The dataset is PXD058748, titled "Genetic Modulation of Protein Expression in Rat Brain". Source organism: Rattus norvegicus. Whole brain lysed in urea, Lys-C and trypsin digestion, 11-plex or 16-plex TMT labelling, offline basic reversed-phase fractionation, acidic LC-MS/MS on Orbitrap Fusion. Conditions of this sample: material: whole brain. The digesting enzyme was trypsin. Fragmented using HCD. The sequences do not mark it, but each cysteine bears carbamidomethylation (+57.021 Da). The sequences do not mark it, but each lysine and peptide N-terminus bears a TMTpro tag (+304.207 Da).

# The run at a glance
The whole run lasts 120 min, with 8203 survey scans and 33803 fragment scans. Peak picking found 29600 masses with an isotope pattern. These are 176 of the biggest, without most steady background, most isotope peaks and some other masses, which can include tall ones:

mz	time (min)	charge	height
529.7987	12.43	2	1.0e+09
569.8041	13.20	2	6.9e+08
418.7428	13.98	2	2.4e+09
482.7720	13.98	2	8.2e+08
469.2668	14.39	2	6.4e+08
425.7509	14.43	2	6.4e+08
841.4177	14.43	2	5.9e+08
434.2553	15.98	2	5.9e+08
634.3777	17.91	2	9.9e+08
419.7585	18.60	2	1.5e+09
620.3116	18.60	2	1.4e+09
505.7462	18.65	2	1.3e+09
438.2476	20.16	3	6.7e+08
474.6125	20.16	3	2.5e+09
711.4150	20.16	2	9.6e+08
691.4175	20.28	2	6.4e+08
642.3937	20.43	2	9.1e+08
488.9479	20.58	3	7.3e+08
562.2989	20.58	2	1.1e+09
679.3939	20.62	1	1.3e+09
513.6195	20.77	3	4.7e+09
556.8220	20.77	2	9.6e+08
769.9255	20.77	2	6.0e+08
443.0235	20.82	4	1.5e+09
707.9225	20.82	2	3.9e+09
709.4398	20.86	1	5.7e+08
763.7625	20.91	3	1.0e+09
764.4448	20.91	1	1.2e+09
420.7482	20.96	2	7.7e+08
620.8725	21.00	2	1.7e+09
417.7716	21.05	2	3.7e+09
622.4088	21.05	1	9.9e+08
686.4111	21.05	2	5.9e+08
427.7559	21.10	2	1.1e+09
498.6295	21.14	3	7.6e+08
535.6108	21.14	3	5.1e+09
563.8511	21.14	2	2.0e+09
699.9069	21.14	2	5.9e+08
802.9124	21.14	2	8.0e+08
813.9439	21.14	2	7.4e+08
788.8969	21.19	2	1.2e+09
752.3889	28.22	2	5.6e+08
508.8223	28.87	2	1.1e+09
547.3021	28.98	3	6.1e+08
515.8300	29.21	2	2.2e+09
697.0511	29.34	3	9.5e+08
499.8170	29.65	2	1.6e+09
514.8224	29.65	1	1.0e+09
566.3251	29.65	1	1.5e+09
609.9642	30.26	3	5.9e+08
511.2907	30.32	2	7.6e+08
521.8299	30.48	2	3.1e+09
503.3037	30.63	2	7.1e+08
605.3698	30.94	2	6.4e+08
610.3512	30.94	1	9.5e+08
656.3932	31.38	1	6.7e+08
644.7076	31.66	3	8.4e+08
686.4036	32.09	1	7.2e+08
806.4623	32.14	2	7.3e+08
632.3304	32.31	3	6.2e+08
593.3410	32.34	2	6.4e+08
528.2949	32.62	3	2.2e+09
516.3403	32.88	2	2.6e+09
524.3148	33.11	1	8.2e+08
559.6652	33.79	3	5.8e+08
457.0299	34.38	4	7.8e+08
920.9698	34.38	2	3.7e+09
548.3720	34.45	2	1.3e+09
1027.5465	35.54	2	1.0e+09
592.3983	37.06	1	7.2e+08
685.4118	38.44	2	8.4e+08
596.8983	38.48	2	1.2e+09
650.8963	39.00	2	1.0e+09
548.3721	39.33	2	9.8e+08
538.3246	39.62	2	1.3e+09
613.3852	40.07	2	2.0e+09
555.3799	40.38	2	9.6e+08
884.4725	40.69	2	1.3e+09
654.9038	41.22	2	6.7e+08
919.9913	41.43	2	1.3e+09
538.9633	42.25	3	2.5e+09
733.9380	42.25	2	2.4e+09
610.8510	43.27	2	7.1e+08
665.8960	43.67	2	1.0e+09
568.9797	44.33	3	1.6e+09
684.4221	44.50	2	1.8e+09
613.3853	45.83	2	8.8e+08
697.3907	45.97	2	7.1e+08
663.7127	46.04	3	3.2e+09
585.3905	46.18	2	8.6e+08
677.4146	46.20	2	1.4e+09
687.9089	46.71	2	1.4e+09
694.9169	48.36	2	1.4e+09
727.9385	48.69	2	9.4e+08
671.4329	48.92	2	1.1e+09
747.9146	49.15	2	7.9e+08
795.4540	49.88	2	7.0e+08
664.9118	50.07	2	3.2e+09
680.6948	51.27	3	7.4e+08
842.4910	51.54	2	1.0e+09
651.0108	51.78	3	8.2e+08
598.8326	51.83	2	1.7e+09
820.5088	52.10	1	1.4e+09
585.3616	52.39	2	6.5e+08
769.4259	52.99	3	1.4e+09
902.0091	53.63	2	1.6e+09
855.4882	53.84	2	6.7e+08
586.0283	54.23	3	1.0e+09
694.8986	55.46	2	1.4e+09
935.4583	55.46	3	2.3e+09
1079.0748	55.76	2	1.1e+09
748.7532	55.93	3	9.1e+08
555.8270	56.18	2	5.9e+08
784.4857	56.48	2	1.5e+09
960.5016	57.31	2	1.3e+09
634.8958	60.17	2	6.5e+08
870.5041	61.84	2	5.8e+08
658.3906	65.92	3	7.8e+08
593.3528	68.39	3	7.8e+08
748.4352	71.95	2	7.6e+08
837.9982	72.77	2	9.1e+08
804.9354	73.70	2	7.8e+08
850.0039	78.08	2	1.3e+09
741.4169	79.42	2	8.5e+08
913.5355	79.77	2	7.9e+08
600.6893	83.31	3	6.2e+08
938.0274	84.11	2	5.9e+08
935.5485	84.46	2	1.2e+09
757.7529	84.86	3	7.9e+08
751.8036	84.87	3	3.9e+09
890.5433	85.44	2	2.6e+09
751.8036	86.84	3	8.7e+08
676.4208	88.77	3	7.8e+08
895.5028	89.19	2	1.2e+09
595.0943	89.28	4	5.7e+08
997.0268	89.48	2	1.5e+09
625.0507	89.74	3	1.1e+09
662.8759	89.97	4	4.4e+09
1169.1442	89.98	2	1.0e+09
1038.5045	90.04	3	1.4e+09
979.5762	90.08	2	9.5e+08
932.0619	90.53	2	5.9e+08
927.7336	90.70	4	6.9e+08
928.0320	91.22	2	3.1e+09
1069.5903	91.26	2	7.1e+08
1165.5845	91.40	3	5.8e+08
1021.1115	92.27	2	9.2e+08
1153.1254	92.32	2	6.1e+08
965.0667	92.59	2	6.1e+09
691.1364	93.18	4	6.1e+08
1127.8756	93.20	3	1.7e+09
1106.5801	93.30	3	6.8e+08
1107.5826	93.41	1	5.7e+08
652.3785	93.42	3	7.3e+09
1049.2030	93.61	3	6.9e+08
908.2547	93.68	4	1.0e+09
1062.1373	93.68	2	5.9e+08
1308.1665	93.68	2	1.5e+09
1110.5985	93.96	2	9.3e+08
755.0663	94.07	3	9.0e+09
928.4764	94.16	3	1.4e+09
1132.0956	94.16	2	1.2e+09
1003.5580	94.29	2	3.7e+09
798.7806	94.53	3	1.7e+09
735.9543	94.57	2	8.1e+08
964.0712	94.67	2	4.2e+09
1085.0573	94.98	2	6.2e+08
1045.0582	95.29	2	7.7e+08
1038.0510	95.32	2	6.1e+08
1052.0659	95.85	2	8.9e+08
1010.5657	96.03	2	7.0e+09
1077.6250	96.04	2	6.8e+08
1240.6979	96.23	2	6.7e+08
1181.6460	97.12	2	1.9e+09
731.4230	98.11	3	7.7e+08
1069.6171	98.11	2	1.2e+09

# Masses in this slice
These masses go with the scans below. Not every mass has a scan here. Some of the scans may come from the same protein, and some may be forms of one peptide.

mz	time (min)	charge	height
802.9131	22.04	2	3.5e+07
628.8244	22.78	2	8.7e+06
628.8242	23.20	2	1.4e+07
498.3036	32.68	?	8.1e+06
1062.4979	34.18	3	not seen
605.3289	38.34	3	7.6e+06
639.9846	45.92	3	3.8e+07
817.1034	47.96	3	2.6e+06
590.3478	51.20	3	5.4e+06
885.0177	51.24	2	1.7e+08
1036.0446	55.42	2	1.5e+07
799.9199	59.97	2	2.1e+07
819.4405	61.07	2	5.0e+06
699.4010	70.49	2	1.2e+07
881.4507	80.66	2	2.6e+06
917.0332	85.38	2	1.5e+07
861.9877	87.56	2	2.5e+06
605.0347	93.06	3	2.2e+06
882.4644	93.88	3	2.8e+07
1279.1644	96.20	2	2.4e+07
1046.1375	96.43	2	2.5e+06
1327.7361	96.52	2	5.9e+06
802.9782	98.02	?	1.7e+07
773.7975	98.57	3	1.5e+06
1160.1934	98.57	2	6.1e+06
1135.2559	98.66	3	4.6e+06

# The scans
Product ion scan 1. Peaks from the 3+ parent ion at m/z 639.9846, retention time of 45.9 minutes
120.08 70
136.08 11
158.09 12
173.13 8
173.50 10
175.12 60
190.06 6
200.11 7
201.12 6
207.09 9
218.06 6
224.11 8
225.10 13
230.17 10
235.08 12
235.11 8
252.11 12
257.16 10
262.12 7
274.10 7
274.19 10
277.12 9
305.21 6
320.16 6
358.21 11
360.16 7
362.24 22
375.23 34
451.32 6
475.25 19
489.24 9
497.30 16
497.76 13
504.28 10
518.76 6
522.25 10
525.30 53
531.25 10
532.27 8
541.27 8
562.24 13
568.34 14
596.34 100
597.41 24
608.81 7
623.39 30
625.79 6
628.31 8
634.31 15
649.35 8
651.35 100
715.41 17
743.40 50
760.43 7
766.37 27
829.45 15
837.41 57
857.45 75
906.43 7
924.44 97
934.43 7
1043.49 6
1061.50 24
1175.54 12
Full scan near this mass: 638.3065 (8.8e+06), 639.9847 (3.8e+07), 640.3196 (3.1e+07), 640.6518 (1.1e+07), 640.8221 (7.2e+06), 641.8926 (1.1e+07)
Call: GYAFNHSADFETVR
P(correct): 99%
Next best: none found
Protein: Actin-related protein 2 (Actr2, Q5M7U6)
Peak annotations: immonium F at 120.08, immonium Y at 136.08, y1-NH3 at 158.09, TV-CO internal at 173.13, y1 at 175.12, TV internal at 201.12, HS-H2O internal at 207.09, NH-CO internal at 224.11, HS internal at 225.10, YA internal at 235.11, NH internal at 252.11, y2-NH3 at 257.16, FN internal at 262.12, SAD internal at 274.10, y2 at 274.19, FE internal at 277.12, tag ion at 305.21, y3-NH3 at 358.21, b1 at 362.24, y3 at 375.23, b6-NH3++ at 489.24, a2 at 497.30, b6++ at 497.76, y4 at 504.28, y9-H2O++ at 522.25, b2 at 525.30, y9++ at 531.25, b7-H2O++ at 532.27, b7++ at 541.27, a3 at 568.34, b3 at 596.34, b9-NH3++ at 625.79, b9++ at 634.31, y5 at 651.35, a4 at 715.41, b4 at 743.40, y6 at 766.37, a5 at 829.45, y7 at 837.41, b5 at 857.45, y8-H2O at 906.43, y8 at 924.44, y9-H2O at 1043.49, y9 at 1061.50, y10 at 1175.54

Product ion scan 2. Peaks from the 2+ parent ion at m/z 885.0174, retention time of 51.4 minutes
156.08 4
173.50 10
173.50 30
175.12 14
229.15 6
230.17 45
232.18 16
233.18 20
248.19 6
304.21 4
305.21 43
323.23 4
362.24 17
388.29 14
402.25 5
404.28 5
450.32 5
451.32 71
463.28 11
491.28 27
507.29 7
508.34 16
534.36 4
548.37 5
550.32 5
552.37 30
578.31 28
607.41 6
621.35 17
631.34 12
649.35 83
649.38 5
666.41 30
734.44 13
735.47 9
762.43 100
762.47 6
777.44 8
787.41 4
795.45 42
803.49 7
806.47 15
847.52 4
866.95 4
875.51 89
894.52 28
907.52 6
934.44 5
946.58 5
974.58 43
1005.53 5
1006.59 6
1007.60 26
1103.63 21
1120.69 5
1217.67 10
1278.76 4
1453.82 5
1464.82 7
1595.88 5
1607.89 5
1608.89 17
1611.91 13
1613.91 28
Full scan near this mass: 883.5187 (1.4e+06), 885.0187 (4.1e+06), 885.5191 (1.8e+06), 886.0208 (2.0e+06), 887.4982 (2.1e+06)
Call: GESAILVENTK
P(correct): 99%
Next best: none found
Protein: Reticulon-4 (Rtn4, Q9JK11)
Peak annotations: tag ion at 305.21, b1 at 362.24, y1 at 451.32, a2 at 463.28, b2 at 491.28, y2-H2O at 534.36, a3 at 550.32, y2 at 552.37, b3 at 578.31, a4 at 621.35, b4-H2O at 631.34, b4 at 649.35, y3-NH3 at 649.38, y3 at 666.41, a5 at 734.44, b5 at 762.43, y4-H2O at 777.44, y4 at 795.45, a6 at 847.52, b6 at 875.51, y5 at 894.52, a7 at 946.58, b7 at 974.58, y6 at 1007.60, b8 at 1103.63, y7 at 1120.69, b9 at 1217.67, y9 at 1278.76

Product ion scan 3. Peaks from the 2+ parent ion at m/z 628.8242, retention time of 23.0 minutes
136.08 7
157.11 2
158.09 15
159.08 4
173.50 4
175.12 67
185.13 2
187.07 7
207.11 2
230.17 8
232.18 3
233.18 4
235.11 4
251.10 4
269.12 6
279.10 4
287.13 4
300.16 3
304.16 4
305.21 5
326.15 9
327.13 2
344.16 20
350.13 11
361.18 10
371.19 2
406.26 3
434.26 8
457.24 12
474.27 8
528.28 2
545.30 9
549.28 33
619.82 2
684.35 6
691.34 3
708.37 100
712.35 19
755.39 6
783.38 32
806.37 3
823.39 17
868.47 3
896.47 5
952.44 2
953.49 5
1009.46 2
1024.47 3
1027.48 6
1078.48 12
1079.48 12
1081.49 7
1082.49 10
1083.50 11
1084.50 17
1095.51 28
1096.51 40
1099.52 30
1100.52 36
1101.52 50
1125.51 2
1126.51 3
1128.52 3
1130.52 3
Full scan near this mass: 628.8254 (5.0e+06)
Call: EDYALGER
P(correct): 99%
Next best: none found
Protein: RING-type E3 ubiquitin transferase (Rnf126, A0ABZ3NNE8)
Peak annotations: immonium Y at 136.08, y1-H2O at 157.11, y1-NH3 at 158.09, GE-CO internal at 159.08, y1 at 175.12, AL internal at 185.13, GE internal at 187.07, YA-CO internal at 207.11, YA internal at 235.11, DY-CO internal at 251.10, DY internal at 279.10, y2-NH3 at 287.13, LGE internal at 300.16, y2 at 304.16, tag ion at 305.21, y3-NH3 at 344.16, DYA internal at 350.13, y3 at 361.18, ALGE internal at 371.19, a1 at 406.26, b1 at 434.26, y4-NH3 at 457.24, y4 at 474.27, y5-NH3 at 528.28, y5 at 545.30, b2 at 549.28, precursor-H2O++ at 619.82, a3 at 684.35, y6-NH3 at 691.34, y6 at 708.37, b3 at 712.35, a4 at 755.39, b4 at 783.38, y7-NH3 at 806.37, y7 at 823.39, a5 at 868.47, b5 at 896.47, b6 at 953.49

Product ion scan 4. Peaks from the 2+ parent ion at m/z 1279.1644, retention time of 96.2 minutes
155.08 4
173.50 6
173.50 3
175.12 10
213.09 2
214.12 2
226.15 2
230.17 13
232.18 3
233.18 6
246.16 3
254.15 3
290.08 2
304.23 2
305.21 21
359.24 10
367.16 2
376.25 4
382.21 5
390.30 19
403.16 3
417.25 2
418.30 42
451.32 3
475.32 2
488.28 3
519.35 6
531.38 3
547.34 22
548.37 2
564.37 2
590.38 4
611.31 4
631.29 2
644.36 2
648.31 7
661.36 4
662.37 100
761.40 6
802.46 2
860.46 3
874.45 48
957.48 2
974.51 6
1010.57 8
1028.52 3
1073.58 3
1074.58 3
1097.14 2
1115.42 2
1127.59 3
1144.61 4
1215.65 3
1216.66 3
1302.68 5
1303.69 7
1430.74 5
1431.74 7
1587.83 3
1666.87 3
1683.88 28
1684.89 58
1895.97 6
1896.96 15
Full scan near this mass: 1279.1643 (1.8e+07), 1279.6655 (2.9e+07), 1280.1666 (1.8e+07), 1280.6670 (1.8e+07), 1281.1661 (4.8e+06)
Call: LEDPDPGVQSAAVNVICELAR
P(correct): 99%
Next best: none found
Protein: AP-3 complex subunit delta-1 (Ap3d1, F7F0K5)
Peak annotations: PG internal at 155.08, y1 at 175.12, DP internal at 213.09, VN internal at 214.12, y2 at 246.16, PGV internal at 254.15, CE internal at 290.08, tag ion at 305.21, y3 at 359.24, PDPG internal at 367.16, PGVQ internal at 382.21, a1 at 390.30, ICE internal at 403.16, b1 at 418.30, y4 at 488.28, a2 at 519.35, b2 at 547.34, y5-NH3 at 631.29, b3-H2O at 644.36, y5 at 648.31, b3 at 662.37, y6 at 761.40, y7 at 860.46, b5 at 874.45, y8-NH3 at 957.48, y8 at 974.51, b7 at 1028.52, y9 at 1073.58, y9 13C at 1074.58, b8 at 1127.59, y10 at 1144.61, y11 at 1215.65, y11 13C at 1216.66, y12 at 1302.68, y12 13C at 1303.69, y13 at 1430.74, y13 13C at 1431.74, y16-NH3 at 1666.87, y16 at 1683.88, y18 at 1895.97

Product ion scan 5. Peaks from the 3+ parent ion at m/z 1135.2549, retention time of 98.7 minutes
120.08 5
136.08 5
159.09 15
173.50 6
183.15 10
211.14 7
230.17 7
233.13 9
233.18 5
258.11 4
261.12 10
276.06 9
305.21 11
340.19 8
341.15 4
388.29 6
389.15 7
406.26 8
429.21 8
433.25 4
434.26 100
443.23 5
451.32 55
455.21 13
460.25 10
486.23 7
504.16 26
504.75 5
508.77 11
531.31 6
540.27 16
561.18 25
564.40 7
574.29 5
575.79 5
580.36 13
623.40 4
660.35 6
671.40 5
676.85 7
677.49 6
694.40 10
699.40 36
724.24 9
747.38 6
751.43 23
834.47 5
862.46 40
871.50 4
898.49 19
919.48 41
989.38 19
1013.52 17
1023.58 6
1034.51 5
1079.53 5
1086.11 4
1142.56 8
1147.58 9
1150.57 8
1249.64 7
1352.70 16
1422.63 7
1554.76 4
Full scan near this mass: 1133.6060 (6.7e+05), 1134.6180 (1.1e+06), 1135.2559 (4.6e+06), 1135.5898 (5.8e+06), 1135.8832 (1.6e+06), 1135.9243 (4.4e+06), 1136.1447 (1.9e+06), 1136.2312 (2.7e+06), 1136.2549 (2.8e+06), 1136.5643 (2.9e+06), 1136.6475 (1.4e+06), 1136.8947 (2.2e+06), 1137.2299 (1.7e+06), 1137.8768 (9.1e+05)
Call: EPESFNAAVQETEAPYISIACDLIK
P(correct): 99%
Next best: none found
Protein: Reticulon-4 (Rtn4, Q9JK11)
Peak annotations: immonium F at 120.08, immonium Y at 136.08, tag ion at 305.21, CDL internal at 389.15, a1 at 406.26, b1 at 434.26, y1 at 451.32, b2 at 531.31, y2 at 564.40, b3 at 660.35, y3 at 677.49, b4 at 747.38, y12++ at 834.47, y6 at 1023.58, b7 at 1079.53, b8 at 1150.57, b9 at 1249.64

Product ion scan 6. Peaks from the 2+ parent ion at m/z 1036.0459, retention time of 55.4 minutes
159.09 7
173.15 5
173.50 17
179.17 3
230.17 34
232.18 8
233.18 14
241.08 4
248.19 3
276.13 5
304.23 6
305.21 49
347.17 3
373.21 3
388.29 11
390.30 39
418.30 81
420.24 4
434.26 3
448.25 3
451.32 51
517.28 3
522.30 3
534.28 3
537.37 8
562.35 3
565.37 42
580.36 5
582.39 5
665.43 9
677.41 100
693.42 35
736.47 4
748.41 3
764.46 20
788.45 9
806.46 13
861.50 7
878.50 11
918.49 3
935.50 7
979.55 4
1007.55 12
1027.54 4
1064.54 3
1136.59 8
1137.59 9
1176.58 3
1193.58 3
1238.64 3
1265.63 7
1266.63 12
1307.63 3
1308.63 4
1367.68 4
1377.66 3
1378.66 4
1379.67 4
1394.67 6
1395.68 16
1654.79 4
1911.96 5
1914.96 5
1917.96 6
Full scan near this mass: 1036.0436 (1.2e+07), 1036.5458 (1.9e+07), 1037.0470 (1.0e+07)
Call: LFQANEEEEPEK
P(correct): 99%
Next best: none found
Protein: Neuron navigator 1 (Nav1, D4A5I4)
Peak annotations: FQ internal at 276.13, tag ion at 305.21, FQA internal at 347.17, a1 at 390.30, b1 at 418.30, y1 at 451.32, a2 at 537.37, y2-H2O at 562.35, b2 at 565.37, y2 at 580.36, a3 at 665.43, y3 at 677.41, b3 at 693.42, a4 at 736.47, b4 at 764.46, y4-H2O at 788.45, y4 at 806.46, b5 at 878.50, y5 at 935.50, a6 at 979.55, b6 at 1007.55, precursor-NH3++ at 1027.54, y6 at 1064.54, b7 at 1136.59, b7 13C at 1137.59, y7 at 1193.58, b8 at 1265.63, y8 at 1307.63, y8 13C at 1308.63, b9-NH3 at 1377.66, y9 at 1378.66, y9 13C at 1379.67, b9 at 1394.67

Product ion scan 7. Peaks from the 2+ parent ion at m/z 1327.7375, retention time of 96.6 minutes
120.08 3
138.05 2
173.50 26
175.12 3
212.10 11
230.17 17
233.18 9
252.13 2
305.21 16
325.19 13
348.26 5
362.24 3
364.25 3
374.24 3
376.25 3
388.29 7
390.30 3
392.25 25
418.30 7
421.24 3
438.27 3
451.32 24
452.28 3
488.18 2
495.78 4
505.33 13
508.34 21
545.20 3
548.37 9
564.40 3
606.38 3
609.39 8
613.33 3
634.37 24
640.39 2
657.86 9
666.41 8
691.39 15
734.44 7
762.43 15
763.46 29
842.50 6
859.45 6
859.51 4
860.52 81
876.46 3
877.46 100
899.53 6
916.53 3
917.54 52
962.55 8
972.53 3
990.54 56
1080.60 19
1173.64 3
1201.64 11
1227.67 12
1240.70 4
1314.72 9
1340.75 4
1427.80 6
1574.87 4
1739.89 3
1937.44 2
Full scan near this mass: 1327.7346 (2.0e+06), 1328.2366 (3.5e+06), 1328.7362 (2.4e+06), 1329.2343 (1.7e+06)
Call: SLEGADLPNLLFYGPPGTGK
P(correct): 99%
Next best: none found
Protein: Replication factor C subunit 4 (Rfc4, F7FPS8)
Peak annotations: immonium F at 120.08, PN internal at 212.10, GPP internal at 252.13, tag ion at 305.21, LPN internal at 325.19, a1 at 364.25, b1 at 392.25, LPNL internal at 438.27, y1 at 451.32, b2 at 505.33, y2 at 508.34, a3 at 606.38, y3 at 609.39, b3 at 634.37, y4 at 666.41, b4 at 691.39, a5 at 734.44, b5 at 762.43, y5 at 763.46, y6-H2O at 842.50, b6-H2O at 859.45, y6 at 860.52, b6 at 877.46, y7-H2O at 899.53, y7 at 917.54, a7 at 962.55, b7-H2O at 972.53, b7 at 990.54, y8 at 1080.60, a9 at 1173.64, b9 at 1201.64, y9 at 1227.67, b10 at 1314.72, y10 at 1340.75, b11 at 1427.80, b12 at 1574.87

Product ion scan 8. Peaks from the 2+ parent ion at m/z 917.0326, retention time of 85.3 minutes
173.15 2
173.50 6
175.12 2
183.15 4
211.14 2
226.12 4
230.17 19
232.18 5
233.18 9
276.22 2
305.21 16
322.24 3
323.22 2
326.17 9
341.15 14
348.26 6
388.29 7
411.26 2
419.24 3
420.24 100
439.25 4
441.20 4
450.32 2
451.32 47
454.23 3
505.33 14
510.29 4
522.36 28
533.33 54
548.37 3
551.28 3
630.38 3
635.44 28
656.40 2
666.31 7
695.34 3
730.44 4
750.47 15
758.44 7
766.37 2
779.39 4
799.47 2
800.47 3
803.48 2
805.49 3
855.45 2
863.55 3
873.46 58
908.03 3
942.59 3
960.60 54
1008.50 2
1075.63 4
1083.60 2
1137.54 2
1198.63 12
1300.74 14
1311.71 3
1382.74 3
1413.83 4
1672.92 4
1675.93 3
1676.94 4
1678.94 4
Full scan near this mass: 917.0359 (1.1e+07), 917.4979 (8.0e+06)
Call: DLPQDPLDLAK
P(correct): 99%
Next best: none found
Protein: Evolutionarily conserved signaling intermediate in Toll pathway, mitochondrial (Ecsit, Q5XIC2)
Peak annotations: LP-CO internal at 183.15, LP internal at 211.14, PQ internal at 226.12, tag ion at 305.21, DPL internal at 326.17, PQD internal at 341.15, b1 at 420.24, PLDL internal at 439.25, DPLD internal at 441.20, y1 at 451.32, LPQD internal at 454.23, a2 at 505.33, PLDLA internal at 510.29, y2 at 522.36, b2 at 533.33, PQDPL internal at 551.28, b3 at 630.38, y3 at 635.44, PQDPLD internal at 666.31, a4 at 730.44, y4 at 750.47, b4 at 758.44, b5-H2O at 855.45, y5 at 863.55, b5 at 873.46, precursor-H2O++ at 908.03, y6-H2O at 942.59, y6 at 960.60, y7 at 1075.63, b7 at 1083.60, b8 at 1198.63, y9 at 1300.74, b9 at 1311.71, b10 at 1382.74, y10 at 1413.83

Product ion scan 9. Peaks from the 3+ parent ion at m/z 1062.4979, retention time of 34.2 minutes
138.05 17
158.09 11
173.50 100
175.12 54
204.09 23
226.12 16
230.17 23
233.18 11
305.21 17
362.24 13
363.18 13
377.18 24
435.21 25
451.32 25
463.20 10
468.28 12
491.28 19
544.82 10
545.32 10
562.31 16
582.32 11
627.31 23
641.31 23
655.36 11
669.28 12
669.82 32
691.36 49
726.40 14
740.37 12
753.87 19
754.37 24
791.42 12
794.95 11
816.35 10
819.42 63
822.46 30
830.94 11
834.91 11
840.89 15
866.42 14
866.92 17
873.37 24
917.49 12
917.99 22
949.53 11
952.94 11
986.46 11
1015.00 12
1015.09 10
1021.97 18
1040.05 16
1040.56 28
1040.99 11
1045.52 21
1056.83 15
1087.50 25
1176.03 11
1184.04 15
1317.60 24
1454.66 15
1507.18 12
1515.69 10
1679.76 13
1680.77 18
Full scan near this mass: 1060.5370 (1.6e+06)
Call: GEAEQPGGGGHGPAPQHTETLGFYESDR
P(correct): 99%
Next best: none found
Protein: Transmembrane anterior posterior transformation 1 (Tapt1, A0A8I6A632)
Peak annotations: y1-NH3 at 158.09, y1 at 175.12, QP internal at 226.12, tag ion at 305.21, b1 at 362.24, PQH internal at 363.18, y3 at 377.18, PGGGGH internal at 463.20, b2 at 491.28, b3 at 562.31, b11++ at 641.31, y5 at 669.28, b12++ at 669.82, b4 at 691.36, b14++ at 753.87, b14++ 13C at 754.37, a5 at 791.42, y6 at 816.35, b5 at 819.42, b16++ at 866.42, b16++ 13C at 866.92, y7 at 873.37, y17++ at 952.94, y8 at 986.46, b19-H2O++ at 1040.99, precursor-NH3+++ at 1056.83, y9 at 1087.50, y23++ at 1184.04, y11 at 1317.60, y12 at 1454.66, y14 at 1679.76, y14 13C at 1680.77

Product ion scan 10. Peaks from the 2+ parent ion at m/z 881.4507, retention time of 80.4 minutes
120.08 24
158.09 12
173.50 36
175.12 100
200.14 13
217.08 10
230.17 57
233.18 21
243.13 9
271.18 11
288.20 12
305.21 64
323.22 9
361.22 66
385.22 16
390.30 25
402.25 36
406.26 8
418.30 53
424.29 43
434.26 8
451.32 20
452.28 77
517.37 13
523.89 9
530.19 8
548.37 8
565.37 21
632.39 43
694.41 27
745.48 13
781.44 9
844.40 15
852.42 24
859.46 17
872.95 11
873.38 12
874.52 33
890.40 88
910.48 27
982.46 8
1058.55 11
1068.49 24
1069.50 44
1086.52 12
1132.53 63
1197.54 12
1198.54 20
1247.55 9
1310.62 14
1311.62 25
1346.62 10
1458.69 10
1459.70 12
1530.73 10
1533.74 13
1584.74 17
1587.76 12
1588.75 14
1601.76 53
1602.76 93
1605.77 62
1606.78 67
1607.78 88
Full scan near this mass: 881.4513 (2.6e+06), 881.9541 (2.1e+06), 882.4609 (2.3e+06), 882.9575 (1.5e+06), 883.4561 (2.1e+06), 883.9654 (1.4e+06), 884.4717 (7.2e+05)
Call: FLESEFSSENLR
P(correct): 99%
Next best: none found
Protein: Regulator of G-protein signaling 7 (Rgs7, P49803)
Peak annotations: immonium F at 120.08, y1-NH3 at 158.09, y1 at 175.12, y2-NH3 at 271.18, y2 at 288.20, tag ion at 305.21, y3-NH3 at 385.22, y3 at 402.25, a1 at 424.29, b1 at 452.28, b2 at 565.37, b3 at 694.41, b4 at 781.44, y7 at 852.42, b5 at 910.48, y9 at 1068.49, y10 at 1197.54, y11 at 1310.62

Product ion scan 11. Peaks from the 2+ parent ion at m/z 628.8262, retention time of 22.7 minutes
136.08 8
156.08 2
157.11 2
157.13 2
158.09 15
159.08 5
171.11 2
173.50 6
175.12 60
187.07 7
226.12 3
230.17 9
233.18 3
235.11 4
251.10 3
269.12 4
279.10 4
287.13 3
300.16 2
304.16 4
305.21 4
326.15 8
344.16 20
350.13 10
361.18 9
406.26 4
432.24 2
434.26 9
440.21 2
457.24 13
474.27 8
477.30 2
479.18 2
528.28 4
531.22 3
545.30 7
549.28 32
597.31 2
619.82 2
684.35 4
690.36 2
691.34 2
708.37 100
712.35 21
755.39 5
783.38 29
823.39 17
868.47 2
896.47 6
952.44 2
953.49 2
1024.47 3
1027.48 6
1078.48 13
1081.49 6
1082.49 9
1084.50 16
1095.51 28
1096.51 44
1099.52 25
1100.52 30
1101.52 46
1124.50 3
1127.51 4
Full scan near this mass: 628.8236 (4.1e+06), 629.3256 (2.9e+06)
The same precursor as scan 3 and at about the same time. The peaks in common include scan 3's b6, y1, y2, y3, y4, y5, y6 and y7.
Call: EDYALGER
P(correct): 99%
Next best: none found
Protein: RING-type E3 ubiquitin transferase (Rnf126, A0ABZ3NNE8)
Peak annotations: immonium Y at 136.08, y1-H2O at 157.11, y1-NH3 at 158.09, GE-CO internal at 159.08, LG internal at 171.11, y1 at 175.12, GE internal at 187.07, YA internal at 235.11, DY-CO internal at 251.10, DY internal at 279.10, y2-NH3 at 287.13, LGE internal at 300.16, y2 at 304.16, tag ion at 305.21, y3-NH3 at 344.16, DYA internal at 350.13, y3 at 361.18, a1 at 406.26, b1 at 434.26, y4-NH3 at 457.24, y4 at 474.27, y5-NH3 at 528.28, y5 at 545.30, b2 at 549.28, precursor-H2O++ at 619.82, a3 at 684.35, y6-H2O at 690.36, y6-NH3 at 691.34, y6 at 708.37, b3 at 712.35, a4 at 755.39, b4 at 783.38, y7 at 823.39, a5 at 868.47, b5 at 896.47, b6 at 953.49

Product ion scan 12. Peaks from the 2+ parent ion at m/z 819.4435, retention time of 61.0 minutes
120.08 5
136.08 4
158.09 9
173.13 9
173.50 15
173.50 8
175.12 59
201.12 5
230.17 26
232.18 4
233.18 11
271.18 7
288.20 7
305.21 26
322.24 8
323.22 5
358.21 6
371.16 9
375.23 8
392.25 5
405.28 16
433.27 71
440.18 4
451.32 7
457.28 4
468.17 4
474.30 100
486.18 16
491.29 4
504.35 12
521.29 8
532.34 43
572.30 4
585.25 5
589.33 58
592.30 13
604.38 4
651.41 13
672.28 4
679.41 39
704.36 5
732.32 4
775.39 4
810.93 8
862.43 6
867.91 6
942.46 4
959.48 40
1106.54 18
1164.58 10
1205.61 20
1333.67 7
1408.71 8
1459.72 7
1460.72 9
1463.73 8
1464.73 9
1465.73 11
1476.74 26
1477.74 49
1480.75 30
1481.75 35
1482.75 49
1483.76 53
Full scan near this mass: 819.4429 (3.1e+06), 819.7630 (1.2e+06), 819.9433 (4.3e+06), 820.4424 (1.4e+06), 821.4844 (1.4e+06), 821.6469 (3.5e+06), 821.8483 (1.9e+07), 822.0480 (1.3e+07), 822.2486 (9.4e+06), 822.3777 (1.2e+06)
Call: QVFPSADDVSIR
P(correct): 99%
Next best: none found
Protein: BEN domain containing 6 (Bend6, A0A0G2K369)
Peak annotations: immonium F at 120.08, y1-NH3 at 158.09, SI-CO internal at 173.13, y1 at 175.12, SI internal at 201.12, y2-NH3 at 271.18, y2 at 288.20, tag ion at 305.21, y3-NH3 at 358.21, PSAD internal at 371.16, y3 at 375.23, a1 at 405.28, b1 at 433.27, y4-NH3 at 457.28, y4 at 474.30, PSADD internal at 486.18, a2 at 504.35, b2 at 532.34, y5-NH3 at 572.30, PSADDV internal at 585.25, y5 at 589.33, a3 at 651.41, b3 at 679.41, y6 at 704.36, y7 at 775.39, precursor-NH3++ at 810.93, y8 at 862.43, y9-NH3 at 942.46, y9 at 959.48, y10 at 1106.54, b8 at 1164.58, y11 at 1205.61, b10-NH3 at 1333.67

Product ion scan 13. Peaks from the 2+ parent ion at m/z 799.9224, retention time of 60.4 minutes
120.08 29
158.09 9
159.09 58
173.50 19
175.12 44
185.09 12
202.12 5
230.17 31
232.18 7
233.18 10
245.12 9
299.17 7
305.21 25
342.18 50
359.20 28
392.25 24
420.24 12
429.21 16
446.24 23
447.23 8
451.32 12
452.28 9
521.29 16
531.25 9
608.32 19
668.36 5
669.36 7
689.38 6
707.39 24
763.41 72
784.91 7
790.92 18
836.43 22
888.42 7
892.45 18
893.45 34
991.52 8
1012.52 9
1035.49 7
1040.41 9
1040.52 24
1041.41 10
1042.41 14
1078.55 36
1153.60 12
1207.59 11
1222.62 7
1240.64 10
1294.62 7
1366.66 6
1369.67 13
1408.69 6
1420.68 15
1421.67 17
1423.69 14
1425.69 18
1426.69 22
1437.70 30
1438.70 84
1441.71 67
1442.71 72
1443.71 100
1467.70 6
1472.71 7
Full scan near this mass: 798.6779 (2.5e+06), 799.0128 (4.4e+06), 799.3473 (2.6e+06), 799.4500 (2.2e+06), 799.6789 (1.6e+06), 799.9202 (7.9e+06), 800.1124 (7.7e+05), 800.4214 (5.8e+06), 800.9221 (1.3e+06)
Call: SESVEGFLSPSR
P(correct): 99%
Next best: none found
Protein: Calmodulin-regulated spectrin-associated protein 2 (Camsap2, D4AEC2)
Peak annotations: immonium F at 120.08, y1-NH3 at 158.09, y1 at 175.12, SP internal at 185.09, y2-NH3 at 245.12, tag ion at 305.21, y3-NH3 at 342.18, y3 at 359.20, b1 at 392.25, y4-NH3 at 429.21, y4 at 446.24, b2 at 521.29, b3 at 608.32, b4-H2O at 689.38, b4 at 707.39, y7 at 763.41, precursor-H2O++ at 790.92, b5 at 836.43, y8 at 892.45, b6 at 893.45, y9 at 991.52, a7 at 1012.52, b7 at 1040.52, y10 at 1078.55, b8 at 1153.60, y11 at 1207.59, b9-H2O at 1222.62, b9 at 1240.64

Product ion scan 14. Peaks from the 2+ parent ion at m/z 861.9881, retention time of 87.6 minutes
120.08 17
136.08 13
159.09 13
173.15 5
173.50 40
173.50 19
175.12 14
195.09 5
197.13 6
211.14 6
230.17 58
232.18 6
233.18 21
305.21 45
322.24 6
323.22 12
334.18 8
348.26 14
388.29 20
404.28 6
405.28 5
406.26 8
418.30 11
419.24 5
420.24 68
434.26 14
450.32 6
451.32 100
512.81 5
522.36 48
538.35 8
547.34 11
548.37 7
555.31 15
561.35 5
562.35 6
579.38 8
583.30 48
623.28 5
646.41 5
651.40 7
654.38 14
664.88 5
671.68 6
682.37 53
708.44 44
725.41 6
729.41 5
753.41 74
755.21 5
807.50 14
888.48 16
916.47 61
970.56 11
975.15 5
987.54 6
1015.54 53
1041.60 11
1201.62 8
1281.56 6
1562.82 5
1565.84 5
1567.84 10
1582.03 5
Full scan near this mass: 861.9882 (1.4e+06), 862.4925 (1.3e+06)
Call: DYVAYVWAK
P(correct): 99%
Next best: none found
Protein: Phosphatidylinositol 4,5-bisphosphate 5-phosphatase A (Inpp5j, Q9JMC1)
Peak annotations: immonium Y at 136.08, immonium W at 159.09, tag ion at 305.21, YVA internal at 334.18, b1 at 420.24, y1 at 451.32, y2 at 522.36, a2 at 555.31, b2 at 583.30, a3 at 654.38, b3 at 682.37, y3 at 708.44, a4 at 725.41, b4 at 753.41, y4 at 807.50, a5 at 888.48, b5 at 916.47, y5 at 970.56, a6 at 987.54, b6 at 1015.54, y6 at 1041.60, b7 at 1201.62

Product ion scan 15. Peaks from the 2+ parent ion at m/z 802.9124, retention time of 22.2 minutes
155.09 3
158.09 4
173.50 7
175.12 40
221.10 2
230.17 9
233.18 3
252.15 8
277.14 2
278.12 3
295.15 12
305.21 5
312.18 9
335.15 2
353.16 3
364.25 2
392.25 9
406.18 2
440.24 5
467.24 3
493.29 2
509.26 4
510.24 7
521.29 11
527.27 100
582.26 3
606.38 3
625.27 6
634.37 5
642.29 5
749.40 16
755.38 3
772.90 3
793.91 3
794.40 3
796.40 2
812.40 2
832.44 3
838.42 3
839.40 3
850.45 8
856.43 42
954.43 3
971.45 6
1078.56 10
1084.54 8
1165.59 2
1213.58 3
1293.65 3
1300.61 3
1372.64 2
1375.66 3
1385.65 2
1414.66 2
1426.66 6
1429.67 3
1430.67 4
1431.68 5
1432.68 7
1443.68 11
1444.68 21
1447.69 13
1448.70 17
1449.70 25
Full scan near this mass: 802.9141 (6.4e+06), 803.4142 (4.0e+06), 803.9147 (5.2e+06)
Call: SELDTIDSQHR
P(correct): 99%
Next best: none found
Protein: Amino acid transporter (Slc1a2, Q8K5B5)
Peak annotations: y1-NH3 at 158.09, y1 at 175.12, y2-NH3 at 295.15, tag ion at 305.21, y2 at 312.18, SQH-H2O internal at 335.15, SQH internal at 353.16, a1 at 364.25, b1 at 392.25, y3 at 440.24, a2 at 493.29, y4-H2O at 509.26, y4-NH3 at 510.24, b2 at 521.29, y4 at 527.27, a3 at 606.38, y5-NH3 at 625.27, b3 at 634.37, y5 at 642.29, b4 at 749.40, y6 at 755.38, precursor-H2O++ at 793.91, precursor-NH3++ at 794.40, b5-H2O at 832.44, y7-H2O at 838.42, y7-NH3 at 839.40, b5 at 850.45, y7 at 856.43, y8-NH3 at 954.43, y8 at 971.45, b7 at 1078.56, y9 at 1084.54, b8 at 1165.59, y10 at 1213.58, b9 at 1293.65

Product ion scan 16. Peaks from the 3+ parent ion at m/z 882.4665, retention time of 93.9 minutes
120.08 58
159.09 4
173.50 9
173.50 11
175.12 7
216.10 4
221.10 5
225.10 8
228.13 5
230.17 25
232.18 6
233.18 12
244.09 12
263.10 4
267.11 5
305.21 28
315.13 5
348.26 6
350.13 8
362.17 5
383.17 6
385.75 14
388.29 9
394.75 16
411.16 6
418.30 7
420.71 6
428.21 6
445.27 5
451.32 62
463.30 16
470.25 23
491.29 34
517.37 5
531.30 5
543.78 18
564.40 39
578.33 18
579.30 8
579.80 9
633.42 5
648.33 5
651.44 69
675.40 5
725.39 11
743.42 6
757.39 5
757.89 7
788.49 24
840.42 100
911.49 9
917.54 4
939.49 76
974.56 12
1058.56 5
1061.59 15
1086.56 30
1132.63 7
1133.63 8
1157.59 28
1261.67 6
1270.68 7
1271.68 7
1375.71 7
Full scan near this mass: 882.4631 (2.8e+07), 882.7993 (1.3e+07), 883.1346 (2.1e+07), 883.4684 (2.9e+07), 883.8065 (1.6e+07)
Call: WSFDVFALNEASGEHSLK
P(correct): 99%
Next best: none found
Protein: Phosphodiesterase (Pde1a, A0A8I5Y792)
Peak annotations: immonium F at 120.08, immonium W at 159.09, ASG internal at 216.10, HS internal at 225.10, LN internal at 228.13, NE internal at 244.09, FD internal at 263.10, EH internal at 267.11, tag ion at 305.21, NEA internal at 315.13, SFD internal at 350.13, FDV internal at 362.17, y4-H2O++ at 385.75, y4++ at 394.75, SGEH internal at 411.16, ALNE internal at 428.21, y1 at 451.32, a1 at 463.30, b1 at 491.29, y7++ at 531.30, y2 at 564.40, b2 at 578.33, y3-H2O at 633.42, y3 at 651.44, b3 at 725.39, y4 at 788.49, b4 at 840.42, a5 at 911.49, y5 at 917.54, b5 at 939.49, y6 at 974.56, a6 at 1058.56, y7 at 1061.59, b6 at 1086.56, y8 at 1132.63, y8 13C at 1133.63, b7 at 1157.59, y9 at 1261.67, b8 at 1270.68, b8 13C at 1271.68, y10 at 1375.71

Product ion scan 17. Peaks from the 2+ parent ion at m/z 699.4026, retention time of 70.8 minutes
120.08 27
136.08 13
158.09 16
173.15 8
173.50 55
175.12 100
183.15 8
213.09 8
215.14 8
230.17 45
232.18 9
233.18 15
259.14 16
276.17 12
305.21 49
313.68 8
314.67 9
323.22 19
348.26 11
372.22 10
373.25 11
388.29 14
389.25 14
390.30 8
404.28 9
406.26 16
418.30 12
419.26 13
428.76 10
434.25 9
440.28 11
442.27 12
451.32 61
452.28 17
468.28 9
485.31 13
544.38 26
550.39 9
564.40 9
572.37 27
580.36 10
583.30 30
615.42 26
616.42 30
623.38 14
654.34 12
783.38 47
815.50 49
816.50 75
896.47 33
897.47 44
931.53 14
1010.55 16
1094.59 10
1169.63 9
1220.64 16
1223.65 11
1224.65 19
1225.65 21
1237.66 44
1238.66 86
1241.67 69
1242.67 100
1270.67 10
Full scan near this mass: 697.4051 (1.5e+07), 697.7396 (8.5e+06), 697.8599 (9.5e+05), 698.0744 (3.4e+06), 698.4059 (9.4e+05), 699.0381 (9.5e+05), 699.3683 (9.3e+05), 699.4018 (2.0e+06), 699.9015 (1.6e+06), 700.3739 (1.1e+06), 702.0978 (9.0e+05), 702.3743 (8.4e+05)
Call: YDAEILLTR
P(correct): 99%
Next best: none found
Protein: Chloride channel CLIC-like protein 1 (Clcc1, Q9WU61)
Peak annotations: immonium Y at 136.08, y1-NH3 at 158.09, y1 at 175.12, y2-NH3 at 259.14, y2 at 276.17, tag ion at 305.21, y3-NH3 at 372.22, y3 at 389.25, a1 at 440.28, b1 at 468.28, y4-NH3 at 485.31, b2 at 583.30, y5 at 615.42, b3 at 654.34, b4 at 783.38, y7 at 815.50, b5 at 896.47

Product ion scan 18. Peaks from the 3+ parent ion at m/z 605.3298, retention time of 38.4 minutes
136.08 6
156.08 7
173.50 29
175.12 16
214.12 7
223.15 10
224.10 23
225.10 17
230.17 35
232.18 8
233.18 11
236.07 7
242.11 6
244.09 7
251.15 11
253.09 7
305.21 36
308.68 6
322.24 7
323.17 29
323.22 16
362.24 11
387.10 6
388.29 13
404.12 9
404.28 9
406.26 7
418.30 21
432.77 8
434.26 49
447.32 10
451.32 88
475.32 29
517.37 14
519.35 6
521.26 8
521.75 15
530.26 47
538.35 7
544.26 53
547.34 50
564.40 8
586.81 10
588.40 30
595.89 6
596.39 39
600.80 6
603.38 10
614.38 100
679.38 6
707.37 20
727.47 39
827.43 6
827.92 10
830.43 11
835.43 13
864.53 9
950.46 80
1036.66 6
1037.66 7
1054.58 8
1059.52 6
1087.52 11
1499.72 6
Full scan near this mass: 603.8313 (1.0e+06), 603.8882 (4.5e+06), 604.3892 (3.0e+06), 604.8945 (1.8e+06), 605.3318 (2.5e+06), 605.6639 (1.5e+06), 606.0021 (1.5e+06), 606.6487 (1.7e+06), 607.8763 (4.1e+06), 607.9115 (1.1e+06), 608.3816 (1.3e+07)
Call: EICQDHLYK
P(correct): 99%
Next best: none found
Protein: Zinc finger CCCH-type antiviral protein 1 (Zc3hav1, Q8K3Y6)
Peak annotations: immonium Y at 136.08, HL-CO internal at 223.15, DH-CO internal at 225.10, QD internal at 244.09, HL internal at 251.15, DH internal at 253.09, tag ion at 305.21, CQD internal at 404.12, a1 at 406.26, y4++ at 432.77, b1 at 434.26, y1 at 451.32, a2 at 519.35, b6++ at 544.26, b2 at 547.34, b7++ at 600.80, y2 at 614.38, a3 at 679.38, b3 at 707.37, y3 at 727.47, b4 at 835.43, y4 at 864.53, b5 at 950.46, a6 at 1059.52, b6 at 1087.52

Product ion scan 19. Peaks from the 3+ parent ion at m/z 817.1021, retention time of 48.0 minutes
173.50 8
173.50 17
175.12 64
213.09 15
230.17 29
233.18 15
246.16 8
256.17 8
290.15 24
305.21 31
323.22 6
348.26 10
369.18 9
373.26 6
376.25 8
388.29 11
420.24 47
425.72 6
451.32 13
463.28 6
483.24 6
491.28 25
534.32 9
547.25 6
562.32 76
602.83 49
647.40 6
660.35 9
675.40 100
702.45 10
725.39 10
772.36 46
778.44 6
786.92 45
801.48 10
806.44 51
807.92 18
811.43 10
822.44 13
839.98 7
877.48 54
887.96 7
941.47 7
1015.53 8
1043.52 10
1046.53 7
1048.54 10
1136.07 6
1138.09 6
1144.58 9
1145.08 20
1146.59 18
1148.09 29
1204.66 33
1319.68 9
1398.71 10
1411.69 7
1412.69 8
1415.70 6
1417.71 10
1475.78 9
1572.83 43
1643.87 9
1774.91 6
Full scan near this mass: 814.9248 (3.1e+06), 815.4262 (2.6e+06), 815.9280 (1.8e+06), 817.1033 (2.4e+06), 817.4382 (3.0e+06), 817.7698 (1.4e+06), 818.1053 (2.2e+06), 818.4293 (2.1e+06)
Call: DAALMAPGVDKPQQEDR
P(correct): 99%
Next best: none found
Protein: Protein cordon-bleu (Cobl, D3ZUI5)
Peak annotations: y1 at 175.12, AAL internal at 256.17, y2 at 290.15, tag ion at 305.21, PGVD internal at 369.18, b1 at 420.24, a2 at 463.28, b2 at 491.28, a3 at 534.32, y4 at 547.25, b3 at 562.32, y7++ at 602.83, a4 at 647.40, y8++ at 660.35, b4 at 675.40, y6 at 772.36, a5 at 778.44, y11++ at 786.92, PGVDK internal at 801.48, b5 at 806.44, precursor-NH3+++ at 811.43, y12++ at 822.44, b6 at 877.48, y13++ at 887.96, y16++ at 1015.53, b16++ at 1138.09, y7 at 1204.66, y8 at 1319.68, y10 at 1475.78, y11 at 1572.83, y12 at 1643.87, y13 at 1774.91

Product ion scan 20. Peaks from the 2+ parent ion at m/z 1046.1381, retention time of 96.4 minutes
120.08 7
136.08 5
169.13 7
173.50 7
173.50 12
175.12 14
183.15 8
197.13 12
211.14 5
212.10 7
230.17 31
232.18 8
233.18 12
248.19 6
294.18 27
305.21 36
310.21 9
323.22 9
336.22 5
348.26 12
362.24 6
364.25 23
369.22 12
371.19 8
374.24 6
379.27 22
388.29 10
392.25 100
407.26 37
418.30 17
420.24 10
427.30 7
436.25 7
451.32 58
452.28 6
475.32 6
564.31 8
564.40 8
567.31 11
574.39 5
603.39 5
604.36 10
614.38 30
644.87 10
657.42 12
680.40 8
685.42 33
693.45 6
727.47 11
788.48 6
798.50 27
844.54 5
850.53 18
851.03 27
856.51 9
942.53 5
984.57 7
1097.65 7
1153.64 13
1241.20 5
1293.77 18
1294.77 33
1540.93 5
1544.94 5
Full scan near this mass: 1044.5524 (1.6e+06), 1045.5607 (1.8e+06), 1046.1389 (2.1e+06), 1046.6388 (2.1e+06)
Call: SPPVIPVLQEIYK
P(correct): 99%
Next best: none found
Protein: RNA uridylyltransferase (Tut7, A0A8I6GE00)
Peak annotations: immonium Y at 136.08, PPV internal at 294.18, tag ion at 305.21, PVI internal at 310.21, a1 at 364.25, LQE internal at 371.19, b1 at 392.25, PPVI internal at 407.26, y1 at 451.32, PVLQE internal at 567.31, PPVIPV internal at 603.39, y2 at 614.38, a4 at 657.42, PVLQEI internal at 680.40, b4 at 685.42, y3 at 727.47, b5 at 798.50, y4 at 856.51, y5 at 984.57, y6 at 1097.65, y8 at 1293.77

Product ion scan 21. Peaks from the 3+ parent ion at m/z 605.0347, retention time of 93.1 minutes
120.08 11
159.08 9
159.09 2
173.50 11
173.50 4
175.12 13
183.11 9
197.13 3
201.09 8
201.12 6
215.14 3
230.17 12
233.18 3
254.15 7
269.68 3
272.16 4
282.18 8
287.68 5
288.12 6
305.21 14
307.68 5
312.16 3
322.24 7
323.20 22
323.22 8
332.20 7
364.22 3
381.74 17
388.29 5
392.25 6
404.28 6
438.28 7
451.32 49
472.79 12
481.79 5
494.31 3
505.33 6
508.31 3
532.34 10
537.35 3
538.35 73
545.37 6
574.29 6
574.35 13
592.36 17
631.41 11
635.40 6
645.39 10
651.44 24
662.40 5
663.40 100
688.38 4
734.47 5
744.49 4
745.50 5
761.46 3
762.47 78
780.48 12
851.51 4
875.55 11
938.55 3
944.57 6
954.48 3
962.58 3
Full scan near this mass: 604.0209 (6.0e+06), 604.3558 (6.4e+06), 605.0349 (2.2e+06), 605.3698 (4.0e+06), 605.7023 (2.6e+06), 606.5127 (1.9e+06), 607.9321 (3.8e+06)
Call: SLSAVLSAELSK
P(correct): 99%
Next best: none found
Protein: Reticulon-4 (Rtn4, Q9JK11)
Peak annotations: SA internal at 159.08, LS-H2O internal at 183.11, AE internal at 201.09, LS internal at 201.12, y2++ at 269.68, SAE internal at 288.12, tag ion at 305.21, y4-H2O++ at 381.74, b1 at 392.25, y1 at 451.32, b2 at 505.33, y2 at 538.35, b3-H2O at 574.35, b3 at 592.36, a4 at 635.40, b4-H2O at 645.39, y3 at 651.44, b4 at 663.40, a5 at 734.47, b5 at 762.47, y4 at 780.48, y5 at 851.51, b6 at 875.55, y6 at 938.55, b7-H2O at 944.57, b7 at 962.58

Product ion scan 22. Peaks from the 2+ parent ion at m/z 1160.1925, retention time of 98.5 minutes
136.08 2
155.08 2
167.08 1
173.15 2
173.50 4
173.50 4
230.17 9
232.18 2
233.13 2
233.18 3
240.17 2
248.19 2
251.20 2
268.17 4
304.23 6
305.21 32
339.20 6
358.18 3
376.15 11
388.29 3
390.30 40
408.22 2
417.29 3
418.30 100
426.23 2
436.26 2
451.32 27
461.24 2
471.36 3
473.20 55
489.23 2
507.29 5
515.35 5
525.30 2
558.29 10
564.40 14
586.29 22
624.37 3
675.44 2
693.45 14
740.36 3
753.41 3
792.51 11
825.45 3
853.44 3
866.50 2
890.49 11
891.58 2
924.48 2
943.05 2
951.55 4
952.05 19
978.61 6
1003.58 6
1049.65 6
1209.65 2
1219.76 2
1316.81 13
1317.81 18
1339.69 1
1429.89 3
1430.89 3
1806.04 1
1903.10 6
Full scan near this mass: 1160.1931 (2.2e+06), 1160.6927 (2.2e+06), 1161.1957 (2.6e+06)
Call: LPPYDIPGIASVVELK
P(correct): 99%
Next best: none found
Protein: Nucleoporin 160 (Nup160, D3ZBL6)
Peak annotations: immonium Y at 136.08, PG internal at 155.08, IPG internal at 268.17, tag ion at 305.21, PGIA internal at 339.20, PPY internal at 358.18, PYD internal at 376.15, a1 at 390.30, b1 at 418.30, PGIAS internal at 426.23, y1 at 451.32, PPYD internal at 473.20, PYDI internal at 489.23, b2 at 515.35, PGIASV internal at 525.30, y2 at 564.40, PPYDI internal at 586.29, y3-H2O at 675.44, y3 at 693.45, y4 at 792.51, b5 at 890.49, y5 at 891.58, y15++ at 951.55, y6 at 978.61, b6 at 1003.58, y7 at 1049.65, y9 at 1219.76, y10 at 1316.81, y10 13C at 1317.81, y11 at 1429.89, y11 13C at 1430.89

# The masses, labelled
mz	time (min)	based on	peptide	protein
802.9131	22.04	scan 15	SELDTIDSQHR	Slc1a2
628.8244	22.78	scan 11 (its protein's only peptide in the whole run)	EDYALGER	Rnf126 (rests on one peptide)
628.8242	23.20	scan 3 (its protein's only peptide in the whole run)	EDYALGER	Rnf126 (rests on one peptide)
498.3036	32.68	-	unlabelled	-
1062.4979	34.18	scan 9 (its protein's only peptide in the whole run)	GEAEQPGGGGHGPAPQHTETLGFYESDR	Tapt1 (rests on one peptide)
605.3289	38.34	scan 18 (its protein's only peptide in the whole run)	EICQDHLYK	Zc3hav1 (rests on one peptide)
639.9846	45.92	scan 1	GYAFNHSADFETVR	Actr2
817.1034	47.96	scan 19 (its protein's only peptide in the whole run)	DAALMAPGVDKPQQEDR	Cobl (rests on one peptide)
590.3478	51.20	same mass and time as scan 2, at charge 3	GESAILVENTK	Rtn4
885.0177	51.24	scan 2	GESAILVENTK	Rtn4
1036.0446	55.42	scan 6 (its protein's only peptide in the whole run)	LFQANEEEEPEK	Nav1 (rests on one peptide)
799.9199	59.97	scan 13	SESVEGFLSPSR	Camsap2
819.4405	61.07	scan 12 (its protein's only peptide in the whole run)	QVFPSADDVSIR	Bend6 (rests on one peptide)
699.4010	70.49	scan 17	YDAEILLTR	Clcc1
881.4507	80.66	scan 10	FLESEFSSENLR	Rgs7
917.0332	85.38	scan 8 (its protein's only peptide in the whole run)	DLPQDPLDLAK	Ecsit (rests on one peptide)
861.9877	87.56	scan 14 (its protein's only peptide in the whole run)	DYVAYVWAK	Inpp5j (rests on one peptide)
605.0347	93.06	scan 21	SLSAVLSAELSK	Rtn4
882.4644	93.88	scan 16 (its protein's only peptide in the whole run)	WSFDVFALNEASGEHSLK	Pde1a (rests on one peptide)
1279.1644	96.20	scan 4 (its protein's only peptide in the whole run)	LEDPDPGVQSAAVNVICELAR	Ap3d1 (rests on one peptide)
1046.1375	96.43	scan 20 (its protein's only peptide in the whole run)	SPPVIPVLQEIYK	Tut7 (rests on one peptide)
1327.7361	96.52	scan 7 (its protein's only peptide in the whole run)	SLEGADLPNLLFYGPPGTGK	Rfc4 (rests on one peptide)
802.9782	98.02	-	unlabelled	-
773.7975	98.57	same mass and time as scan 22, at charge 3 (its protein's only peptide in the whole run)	LPPYDIPGIASVVELK	Nup160 (rests on one peptide)
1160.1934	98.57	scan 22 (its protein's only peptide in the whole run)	LPPYDIPGIASVVELK	Nup160 (rests on one peptide)
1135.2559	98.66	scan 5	EPESFNAAVQETEAPYISIACDLIK	Rtn4

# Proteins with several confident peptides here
- Scans 2, 5 and 21: 3 peptides of Reticulon-4 (Rtn4, Q9JK11). These scans cover residues 298-308, 656-680 and 962-973 of its 1163 residues.